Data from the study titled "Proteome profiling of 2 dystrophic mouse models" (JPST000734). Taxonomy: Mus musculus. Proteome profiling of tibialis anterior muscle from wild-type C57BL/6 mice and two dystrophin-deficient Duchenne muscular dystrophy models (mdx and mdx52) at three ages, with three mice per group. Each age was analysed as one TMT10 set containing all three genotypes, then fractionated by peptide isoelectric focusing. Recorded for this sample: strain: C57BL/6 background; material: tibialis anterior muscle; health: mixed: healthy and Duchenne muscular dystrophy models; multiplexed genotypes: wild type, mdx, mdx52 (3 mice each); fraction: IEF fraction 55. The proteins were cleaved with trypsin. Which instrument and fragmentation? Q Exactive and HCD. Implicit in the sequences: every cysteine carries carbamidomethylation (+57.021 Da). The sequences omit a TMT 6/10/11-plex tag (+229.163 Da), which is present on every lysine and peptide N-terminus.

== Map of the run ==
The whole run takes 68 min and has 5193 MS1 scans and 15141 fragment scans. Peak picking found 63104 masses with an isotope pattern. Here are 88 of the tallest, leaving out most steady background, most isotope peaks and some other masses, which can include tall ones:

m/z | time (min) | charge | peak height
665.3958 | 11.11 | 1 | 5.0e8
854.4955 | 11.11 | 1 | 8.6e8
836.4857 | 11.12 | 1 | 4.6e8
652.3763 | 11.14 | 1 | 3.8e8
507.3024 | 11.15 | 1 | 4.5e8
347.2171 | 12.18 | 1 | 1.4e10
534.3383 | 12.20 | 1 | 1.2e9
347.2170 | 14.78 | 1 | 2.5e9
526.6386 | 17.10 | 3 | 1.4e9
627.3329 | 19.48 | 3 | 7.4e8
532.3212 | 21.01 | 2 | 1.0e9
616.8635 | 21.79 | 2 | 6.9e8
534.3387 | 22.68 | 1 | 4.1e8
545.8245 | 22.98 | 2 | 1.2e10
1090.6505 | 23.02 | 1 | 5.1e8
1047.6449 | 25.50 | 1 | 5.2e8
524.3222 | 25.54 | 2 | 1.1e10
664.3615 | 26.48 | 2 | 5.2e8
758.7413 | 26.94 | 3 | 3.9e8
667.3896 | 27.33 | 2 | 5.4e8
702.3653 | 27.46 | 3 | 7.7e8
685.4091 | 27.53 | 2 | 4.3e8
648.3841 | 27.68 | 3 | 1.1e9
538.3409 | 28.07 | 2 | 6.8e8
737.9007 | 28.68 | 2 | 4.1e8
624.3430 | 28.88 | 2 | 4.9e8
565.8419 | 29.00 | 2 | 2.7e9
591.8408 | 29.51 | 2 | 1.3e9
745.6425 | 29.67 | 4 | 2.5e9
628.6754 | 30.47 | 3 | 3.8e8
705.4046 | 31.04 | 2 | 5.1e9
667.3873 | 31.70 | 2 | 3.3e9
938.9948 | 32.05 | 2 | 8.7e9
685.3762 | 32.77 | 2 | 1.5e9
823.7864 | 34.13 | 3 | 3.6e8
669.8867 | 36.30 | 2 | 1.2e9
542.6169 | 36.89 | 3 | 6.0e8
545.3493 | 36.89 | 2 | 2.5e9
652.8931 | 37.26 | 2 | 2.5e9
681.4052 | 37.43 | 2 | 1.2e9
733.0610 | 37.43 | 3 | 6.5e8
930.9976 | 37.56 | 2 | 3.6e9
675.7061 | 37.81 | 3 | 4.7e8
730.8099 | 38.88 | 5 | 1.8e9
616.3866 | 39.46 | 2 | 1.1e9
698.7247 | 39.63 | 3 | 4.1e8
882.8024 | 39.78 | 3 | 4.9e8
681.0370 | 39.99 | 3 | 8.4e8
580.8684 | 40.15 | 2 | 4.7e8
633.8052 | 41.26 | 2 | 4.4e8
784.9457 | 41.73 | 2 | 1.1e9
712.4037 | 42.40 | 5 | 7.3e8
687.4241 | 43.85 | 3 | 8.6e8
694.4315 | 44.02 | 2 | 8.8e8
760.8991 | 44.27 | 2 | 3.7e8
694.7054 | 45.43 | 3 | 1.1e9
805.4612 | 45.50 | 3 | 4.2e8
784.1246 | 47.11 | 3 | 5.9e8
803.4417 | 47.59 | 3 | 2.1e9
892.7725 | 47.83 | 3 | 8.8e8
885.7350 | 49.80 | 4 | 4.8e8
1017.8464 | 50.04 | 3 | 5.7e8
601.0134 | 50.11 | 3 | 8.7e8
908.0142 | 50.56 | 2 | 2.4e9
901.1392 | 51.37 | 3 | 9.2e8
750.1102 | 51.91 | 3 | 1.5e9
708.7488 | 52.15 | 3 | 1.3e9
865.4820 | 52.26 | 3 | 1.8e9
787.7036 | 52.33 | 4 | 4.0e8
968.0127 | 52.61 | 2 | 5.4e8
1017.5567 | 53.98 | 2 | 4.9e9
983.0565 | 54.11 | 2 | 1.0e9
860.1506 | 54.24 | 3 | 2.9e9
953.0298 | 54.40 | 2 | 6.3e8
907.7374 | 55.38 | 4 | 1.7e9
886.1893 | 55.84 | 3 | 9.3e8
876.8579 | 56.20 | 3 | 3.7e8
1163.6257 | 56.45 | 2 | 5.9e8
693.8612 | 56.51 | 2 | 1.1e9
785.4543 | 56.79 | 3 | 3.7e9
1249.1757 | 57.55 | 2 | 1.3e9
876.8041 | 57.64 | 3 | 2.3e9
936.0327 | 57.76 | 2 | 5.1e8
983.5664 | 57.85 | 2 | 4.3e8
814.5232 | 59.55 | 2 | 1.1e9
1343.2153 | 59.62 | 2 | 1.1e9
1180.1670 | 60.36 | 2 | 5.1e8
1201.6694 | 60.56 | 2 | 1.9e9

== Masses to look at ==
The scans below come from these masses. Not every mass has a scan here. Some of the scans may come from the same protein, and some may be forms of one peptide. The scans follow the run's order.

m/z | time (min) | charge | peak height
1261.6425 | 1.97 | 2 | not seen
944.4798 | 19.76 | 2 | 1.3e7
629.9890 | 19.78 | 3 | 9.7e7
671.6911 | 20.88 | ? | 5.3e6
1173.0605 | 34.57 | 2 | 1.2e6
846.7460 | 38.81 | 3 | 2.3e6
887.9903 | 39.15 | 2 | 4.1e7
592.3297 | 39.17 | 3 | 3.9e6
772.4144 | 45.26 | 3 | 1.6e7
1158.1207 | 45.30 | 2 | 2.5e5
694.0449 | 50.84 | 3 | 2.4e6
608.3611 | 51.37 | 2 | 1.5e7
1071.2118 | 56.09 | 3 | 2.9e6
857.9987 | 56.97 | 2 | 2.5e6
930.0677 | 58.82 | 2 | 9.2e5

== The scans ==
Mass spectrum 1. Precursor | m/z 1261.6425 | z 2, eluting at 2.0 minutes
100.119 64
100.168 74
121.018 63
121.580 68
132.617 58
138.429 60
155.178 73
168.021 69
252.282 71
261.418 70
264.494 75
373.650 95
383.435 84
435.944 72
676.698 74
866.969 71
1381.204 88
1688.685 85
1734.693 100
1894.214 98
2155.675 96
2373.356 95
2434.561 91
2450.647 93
Marked peaks: -
Likeliest peptide: not identified

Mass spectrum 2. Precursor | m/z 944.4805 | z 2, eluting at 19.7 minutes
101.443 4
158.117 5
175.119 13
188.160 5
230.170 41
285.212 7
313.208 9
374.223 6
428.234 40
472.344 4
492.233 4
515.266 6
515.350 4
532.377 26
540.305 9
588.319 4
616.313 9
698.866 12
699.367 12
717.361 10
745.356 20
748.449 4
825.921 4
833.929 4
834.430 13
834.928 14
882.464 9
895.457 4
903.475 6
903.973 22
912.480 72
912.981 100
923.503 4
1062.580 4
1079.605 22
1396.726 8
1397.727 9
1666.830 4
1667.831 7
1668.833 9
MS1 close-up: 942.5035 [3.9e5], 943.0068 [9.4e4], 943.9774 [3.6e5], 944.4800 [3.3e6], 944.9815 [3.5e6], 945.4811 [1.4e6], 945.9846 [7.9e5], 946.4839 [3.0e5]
Marked peaks: 175.119 -> y1 +R | 532.377 -> y2 +K | 748.449 -> y4 +SE | 1079.605 -> y7 +PAY | 540.305 -> y7++ | 1396.726 -> y10 +STE | 698.866 -> y10++ | 492.233 -> b2 +M[+15.9949]D | 515.350 -> y2-NH3 | 1062.580 -> y7-NH3 | 428.234 -> b2-CH4SO | 515.266 -> b3-CH4SO | 616.313 -> b4-CH4SO | 745.356 -> b5-CH4SO | 912.480 -> precursor-CH4SO++ | 230.170 -> cleaved tag | 699.367 -> y10++ iso1 | 912.981 -> precursor-CH4SO++ iso1 | 1397.727 -> y10 iso1
Likeliest peptide: M[+15.9949]DSTEPAYSEKR (0.90)

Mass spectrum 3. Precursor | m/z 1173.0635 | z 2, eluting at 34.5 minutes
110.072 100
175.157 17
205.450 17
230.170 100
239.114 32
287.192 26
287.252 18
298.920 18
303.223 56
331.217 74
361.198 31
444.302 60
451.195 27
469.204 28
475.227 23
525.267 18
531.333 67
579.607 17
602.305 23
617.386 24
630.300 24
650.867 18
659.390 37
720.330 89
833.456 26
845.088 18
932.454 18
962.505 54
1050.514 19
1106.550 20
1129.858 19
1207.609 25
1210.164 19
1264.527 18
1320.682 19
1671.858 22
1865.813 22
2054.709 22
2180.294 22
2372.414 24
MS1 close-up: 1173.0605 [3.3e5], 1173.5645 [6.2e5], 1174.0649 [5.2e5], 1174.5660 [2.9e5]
Marked peaks: 331.217 -> b1 +T | 444.302 -> b2 +L | 531.333 -> b3 +S | 659.390 -> b4 +Q | 833.456 -> b6 +SS | 962.505 -> b7 +E | 1106.550 -> b9 +SG | 1207.609 -> b10 +T | 1320.682 -> b11 +L | 303.223 -> a1 | 239.114 -> int HT | 110.072 -> imm H | 230.170 -> cleaved tag
Likeliest peptide: TLSQSSESGTLPSGPP[+15.9949]GHTME (0.55); else TLSQSSESGTLPSGPPGHTM[+15.9949]E (0.25); else none of these (0.20)
Too few site-determining ions to place the modification firmly.

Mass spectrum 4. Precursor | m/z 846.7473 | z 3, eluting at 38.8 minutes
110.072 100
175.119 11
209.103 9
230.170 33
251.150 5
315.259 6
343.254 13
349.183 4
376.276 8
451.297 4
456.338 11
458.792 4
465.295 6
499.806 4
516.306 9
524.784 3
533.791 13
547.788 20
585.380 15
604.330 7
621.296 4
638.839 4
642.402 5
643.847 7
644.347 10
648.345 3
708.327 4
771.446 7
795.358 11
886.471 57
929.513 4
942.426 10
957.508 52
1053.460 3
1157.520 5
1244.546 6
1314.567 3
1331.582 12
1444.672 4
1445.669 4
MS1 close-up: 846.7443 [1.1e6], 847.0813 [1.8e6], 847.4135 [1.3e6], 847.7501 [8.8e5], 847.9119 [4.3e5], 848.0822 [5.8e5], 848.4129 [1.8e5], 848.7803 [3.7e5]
Marked peaks: 175.119 -> y1 +R | 349.183 -> y3 +SS | 621.296 -> y6 +GSQ | 708.327 -> y7 +S | 795.358 -> y8 +S | 942.426 -> y9 +F | 1157.520 -> y11 +SQ | 1244.546 -> y12 +S | 1331.582 -> y13 +S | 1444.672 -> y14 +L | 343.254 -> b1 +L | 456.338 -> b2 +L | 585.380 -> b3 +E | 642.402 -> b4 +G | 771.446 -> b5 +E | 886.471 -> b6 +D | 957.508 -> b7 +A | 547.788 -> b8++ +H | 604.330 -> b9++ +L | 1053.460 -> y10-NH3 | 1314.567 -> y13-NH3 | 638.839 -> b10-H2O++ | 315.259 -> a1 | 929.513 -> a7 | 209.103 -> int AH | 251.150 -> int HL | 110.072 -> imm H | 230.170 -> cleaved tag | 1445.669 -> y14 iso1
Likeliest peptide: LLEGEDAHLSSSQFSSGSQSSR (0.99)

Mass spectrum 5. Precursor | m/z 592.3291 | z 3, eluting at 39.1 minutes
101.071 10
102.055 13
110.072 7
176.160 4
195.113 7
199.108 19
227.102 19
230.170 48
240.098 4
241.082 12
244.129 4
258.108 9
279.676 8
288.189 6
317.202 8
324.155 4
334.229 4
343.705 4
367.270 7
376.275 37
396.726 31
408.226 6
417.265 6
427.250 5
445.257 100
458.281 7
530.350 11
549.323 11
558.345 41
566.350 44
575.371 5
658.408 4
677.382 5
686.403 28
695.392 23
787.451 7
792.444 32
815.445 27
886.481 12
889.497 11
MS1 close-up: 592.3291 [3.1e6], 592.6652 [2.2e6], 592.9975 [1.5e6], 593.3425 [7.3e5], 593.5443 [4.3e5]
Marked peaks: 376.275 -> y1 +K | 566.350 -> y2 +W[+3.9949] | 695.392 -> y3 +E | 792.444 -> y4 +P | 396.726 -> y4++ | 889.497 -> y5 +P | 317.202 -> b1 +S | 445.257 -> b2 +Q | 558.345 -> b3 +L | 686.403 -> b4 +Q | 815.445 -> b5 +E | 886.481 -> b6 +A | 549.323 -> y2-NH3 | 677.382 -> y3-H2O | 427.250 -> b2-H2O | 417.265 -> a2 | 530.350 -> a3 | 658.408 -> a4 | 787.451 -> a5 | 195.113 -> int PP | 199.108 -> int PE-CO | 227.102 -> int PE | 240.098 -> int QE-H2O | 258.108 -> int QE | 324.155 -> int PPE | 101.071 -> imm Q | 102.055 -> imm E | 230.170 -> cleaved tag
Likeliest peptide: SQLQEAPPEW[+3.9949]K (0.90)

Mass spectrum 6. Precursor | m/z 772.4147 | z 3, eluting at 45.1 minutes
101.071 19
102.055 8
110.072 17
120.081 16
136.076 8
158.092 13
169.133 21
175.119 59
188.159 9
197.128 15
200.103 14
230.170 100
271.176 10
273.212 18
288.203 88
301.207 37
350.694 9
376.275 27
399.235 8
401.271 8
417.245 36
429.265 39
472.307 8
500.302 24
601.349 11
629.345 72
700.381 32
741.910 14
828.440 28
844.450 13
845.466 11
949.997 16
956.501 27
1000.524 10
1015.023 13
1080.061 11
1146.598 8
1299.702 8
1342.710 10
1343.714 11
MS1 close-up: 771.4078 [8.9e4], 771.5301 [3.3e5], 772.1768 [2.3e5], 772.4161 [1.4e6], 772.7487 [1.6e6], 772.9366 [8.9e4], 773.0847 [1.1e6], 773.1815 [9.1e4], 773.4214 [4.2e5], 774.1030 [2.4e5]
Marked peaks: 175.119 -> y1 +R | 288.203 -> y2 +L | 417.245 -> y3 +E | 301.207 -> b1 +A | 429.265 -> b2 +Q | 500.302 -> b3 +A | 629.345 -> b4 +E | 700.381 -> b5 +A | 828.440 -> b6 +Q | 956.501 -> b7 +Q | 949.997 -> b15++ | 158.092 -> y1-NH3 | 271.176 -> y2-NH3 | 399.235 -> y3-H2O | 1146.598 -> y9-NH3 | 1342.710 -> y11-NH3 | 273.212 -> a1 | 401.271 -> a2 | 472.307 -> a3 | 601.349 -> a4 | 169.133 -> int PV-CO | 197.128 -> int PV | 200.103 -> int QA | 101.071 -> imm Q | 102.055 -> imm E | 120.081 -> imm F | 230.170 -> cleaved tag | 1343.714 -> y11-NH3 iso1
Likeliest peptide: AQAEAQQPVFNTLRDELR (0.99)

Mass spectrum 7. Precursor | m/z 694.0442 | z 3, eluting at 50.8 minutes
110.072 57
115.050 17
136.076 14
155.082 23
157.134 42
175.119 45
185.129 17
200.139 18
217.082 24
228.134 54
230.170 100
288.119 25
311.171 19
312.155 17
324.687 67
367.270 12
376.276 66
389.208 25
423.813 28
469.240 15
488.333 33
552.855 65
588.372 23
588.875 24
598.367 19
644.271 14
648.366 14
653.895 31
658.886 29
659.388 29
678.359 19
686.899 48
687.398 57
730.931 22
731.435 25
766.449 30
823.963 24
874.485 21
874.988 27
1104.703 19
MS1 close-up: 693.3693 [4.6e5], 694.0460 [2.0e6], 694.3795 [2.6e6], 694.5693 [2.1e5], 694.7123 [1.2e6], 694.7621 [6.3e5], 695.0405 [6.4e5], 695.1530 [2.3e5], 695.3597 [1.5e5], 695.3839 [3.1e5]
Marked peaks: 376.276 -> y1 +K | 423.813 -> y3++ +KL | 488.333 -> y4++ +E | 1104.703 -> y5 +E | 552.855 -> y5++ | 588.372 -> y6++ +A | 230.170 -> cleaved tag | 588.875 -> y6++ iso1
Likeliest peptide: ECEQEAEEKLK (0.98)

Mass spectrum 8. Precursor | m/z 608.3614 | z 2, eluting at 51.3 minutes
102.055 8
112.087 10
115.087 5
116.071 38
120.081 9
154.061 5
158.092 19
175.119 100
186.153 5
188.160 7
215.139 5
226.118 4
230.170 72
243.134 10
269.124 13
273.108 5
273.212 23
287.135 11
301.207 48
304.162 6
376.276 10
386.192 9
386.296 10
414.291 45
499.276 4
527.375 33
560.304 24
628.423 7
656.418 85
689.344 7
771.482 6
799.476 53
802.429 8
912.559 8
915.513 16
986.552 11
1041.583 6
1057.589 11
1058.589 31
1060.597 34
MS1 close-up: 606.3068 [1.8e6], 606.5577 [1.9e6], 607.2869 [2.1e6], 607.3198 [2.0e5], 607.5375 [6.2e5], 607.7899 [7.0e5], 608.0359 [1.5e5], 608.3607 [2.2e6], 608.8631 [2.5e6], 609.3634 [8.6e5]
Marked peaks: 175.119 -> y1 +R | 304.162 -> y2 +E | 560.304 -> y4 +E[+14.0157]I | 689.344 -> y5 +E | 802.429 -> y6 +L | 915.513 -> y7 +L | 301.207 -> b1 +A | 414.291 -> b2 +L | 527.375 -> b3 +L | 656.418 -> b4 +E | 799.476 -> b5 +E[+14.0157] | 912.559 -> b6 +I | 158.092 -> y1-NH3 | 287.135 -> y2-NH3 | 273.212 -> a1 | 386.296 -> a2 | 628.423 -> a4 | 771.482 -> a5 | 215.139 -> int LE-CO | 243.134 -> int LE | 273.108 -> int EE[+14.0157] | 386.192 -> int LEE[+14.0157] | 499.276 -> int LLEE[+14.0157] | 102.055 -> imm E | 112.087 -> imm R-NH3 | 230.170 -> cleaved tag
Likeliest peptide: ALLEE[+14.0157]IER (0.90)

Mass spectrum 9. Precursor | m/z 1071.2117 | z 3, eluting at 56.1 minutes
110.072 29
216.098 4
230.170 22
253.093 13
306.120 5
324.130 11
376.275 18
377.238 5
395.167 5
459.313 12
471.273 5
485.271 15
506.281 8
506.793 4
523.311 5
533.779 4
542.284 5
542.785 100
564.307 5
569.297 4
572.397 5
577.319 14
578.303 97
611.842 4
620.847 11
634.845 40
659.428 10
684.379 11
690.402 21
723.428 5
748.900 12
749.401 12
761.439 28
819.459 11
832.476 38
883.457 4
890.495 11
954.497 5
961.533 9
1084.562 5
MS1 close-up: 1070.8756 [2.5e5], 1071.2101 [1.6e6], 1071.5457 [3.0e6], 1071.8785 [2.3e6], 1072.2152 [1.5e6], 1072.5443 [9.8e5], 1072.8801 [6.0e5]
Marked peaks: 376.275 -> y1 +K | 523.311 -> y2 +M[+15.9949] | 723.428 -> y4 +SL | 883.457 -> y5 +C | 954.497 -> y6 +A | 377.238 -> b1 +F | 506.281 -> b2 +E | 577.319 -> b3 +A | 690.402 -> b4 +L | 761.439 -> b5 +A | 832.476 -> b6 +A | 485.271 -> b7++ +H | 1084.562 -> b8 +D | 542.785 -> b8++ | 578.303 -> b9++ +A | 634.845 -> b10++ +L | 684.379 -> b11++ +V | 748.900 -> b12++ +E | 459.313 -> y2-CH4SO | 572.397 -> y3-CH4SO | 659.428 -> y4-CH4SO | 819.459 -> y5-CH4SO | 890.495 -> y6-CH4SO | 961.533 -> y7-CH4SO | 533.779 -> b8-H2O++ | 569.297 -> b9-H2O++ | 216.098 -> int NT | 253.093 -> int HD | 324.130 -> int AHD | 395.167 -> int AAHD | 110.072 -> imm H | 230.170 -> cleaved tag | 749.401 -> b12++ iso1
Likeliest peptide: FEALAAHDALVELSGAM[+15.9949]NTAACSLM[+15.9949]K (0.99)

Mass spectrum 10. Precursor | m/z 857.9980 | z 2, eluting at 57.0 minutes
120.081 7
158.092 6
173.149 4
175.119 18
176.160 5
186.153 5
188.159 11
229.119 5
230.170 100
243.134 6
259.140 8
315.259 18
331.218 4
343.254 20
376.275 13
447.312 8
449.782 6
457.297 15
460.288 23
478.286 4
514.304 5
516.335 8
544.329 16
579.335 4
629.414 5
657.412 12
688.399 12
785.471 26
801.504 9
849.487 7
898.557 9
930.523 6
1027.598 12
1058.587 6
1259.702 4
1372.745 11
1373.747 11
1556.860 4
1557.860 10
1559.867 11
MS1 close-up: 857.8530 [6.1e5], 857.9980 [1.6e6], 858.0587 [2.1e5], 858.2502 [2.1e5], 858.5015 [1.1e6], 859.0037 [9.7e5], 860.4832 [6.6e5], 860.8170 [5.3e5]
Marked peaks: 175.119 -> y1 +R | 460.288 -> y4 +ALT | 688.399 -> y6 +VE | 930.523 -> y8 +LE | 1058.587 -> y9 +Q | 1372.745 -> y12 +NSL | 343.254 -> b1 +I | 457.297 -> b2 +N | 544.329 -> b3 +S | 657.412 -> b4 +L | 785.471 -> b5 +Q | 898.557 -> b6 +L | 1027.598 -> b7 +E | 158.092 -> y1-NH3 | 259.140 -> y2-NH3 | 315.259 -> a1 | 516.335 -> a3 | 629.414 -> a4 | 849.487 -> precursor-NH3++ | 229.119 -> int EV | 243.134 -> int LE | 230.170 -> cleaved tag | 1373.747 -> y12 iso1
Likeliest peptide: INSLQLEVEALTR (0.99)

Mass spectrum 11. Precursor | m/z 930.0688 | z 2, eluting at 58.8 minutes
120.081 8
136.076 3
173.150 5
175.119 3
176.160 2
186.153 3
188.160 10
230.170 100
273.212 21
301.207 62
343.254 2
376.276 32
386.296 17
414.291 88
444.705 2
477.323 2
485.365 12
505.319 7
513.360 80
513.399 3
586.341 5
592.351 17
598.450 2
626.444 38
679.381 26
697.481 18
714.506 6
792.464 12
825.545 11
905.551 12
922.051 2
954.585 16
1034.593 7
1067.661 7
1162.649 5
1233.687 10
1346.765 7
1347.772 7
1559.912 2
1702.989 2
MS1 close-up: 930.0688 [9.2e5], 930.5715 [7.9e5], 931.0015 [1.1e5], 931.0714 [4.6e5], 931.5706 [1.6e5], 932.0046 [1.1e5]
Marked peaks: 376.276 -> y1 +K | 505.319 -> y2 +E | 592.351 -> y3 +S | 679.381 -> y4 +S | 792.464 -> y5 +L | 905.551 -> y6 +L | 1034.593 -> y7 +E | 1162.649 -> y8 +Q | 1233.687 -> y9 +A | 1346.765 -> y10 +I | 301.207 -> b1 +A | 414.291 -> b2 +L | 513.360 -> b3 +V | 626.444 -> b4 +I | 697.481 -> b5 +A | 825.545 -> b6 +Q | 954.585 -> b7 +E | 1067.661 -> b8 +L | 273.212 -> a1 | 386.296 -> a2 | 485.365 -> a3 | 598.450 -> a4 | 230.170 -> cleaved tag | 1347.772 -> y10 iso1
Likeliest peptide: ALVIAQELLSSEK (0.99)

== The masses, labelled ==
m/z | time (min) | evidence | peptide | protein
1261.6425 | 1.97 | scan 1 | unlabelled | -
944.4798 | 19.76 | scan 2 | M[+15.9949]DSTEPAYSEKR | Eef1a2
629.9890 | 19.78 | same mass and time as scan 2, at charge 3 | M[+15.9949]DSTEPAYSEKR | Eef1a2
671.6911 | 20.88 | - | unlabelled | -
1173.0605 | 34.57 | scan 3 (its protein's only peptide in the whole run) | TLSQSSESGTLPSGPP[+15.9949]GHTME (uncertain) | Ndrg2, if the peptide is right (rests on one peptide)
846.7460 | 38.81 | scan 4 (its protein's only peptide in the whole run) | LLEGEDAHLSSSQFSSGSQSSR | KRT14 of Homo sapiens (or a close relative), a contaminant (rests on one peptide)
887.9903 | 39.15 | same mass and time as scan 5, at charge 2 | SQLQEAPPEW[+3.9949]K | Fga
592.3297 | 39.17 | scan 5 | SQLQEAPPEW[+3.9949]K | Fga
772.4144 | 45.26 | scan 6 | AQAEAQQPVFNTLRDELR | Plec
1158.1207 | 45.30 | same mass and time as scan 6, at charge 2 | AQAEAQQPVFNTLRDELR | Plec
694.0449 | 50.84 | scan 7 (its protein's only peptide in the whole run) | ECEQEAEEKLK | Golga4 (rests on one peptide)
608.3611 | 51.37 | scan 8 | ALLEE[+14.0157]IER | Plec (or a close relative)
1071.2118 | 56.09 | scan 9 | FEALAAHDALVELSGAM[+15.9949]NTAACSLM[+15.9949]K | Fh
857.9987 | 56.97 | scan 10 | INSLQLEVEALTR | Rufy3 (or a close relative)
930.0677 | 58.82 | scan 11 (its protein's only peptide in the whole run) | ALVIAQELLSSEK | Fgd5 (rests on one peptide)

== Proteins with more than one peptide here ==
- Scans 6 and 8: 2 peptides of Plectin (Plec, Q9QXS1). These scans cover residues 1282-1299 and 1398-1405 of its 4691 residues. 1 of the peptides could also come from a close relative.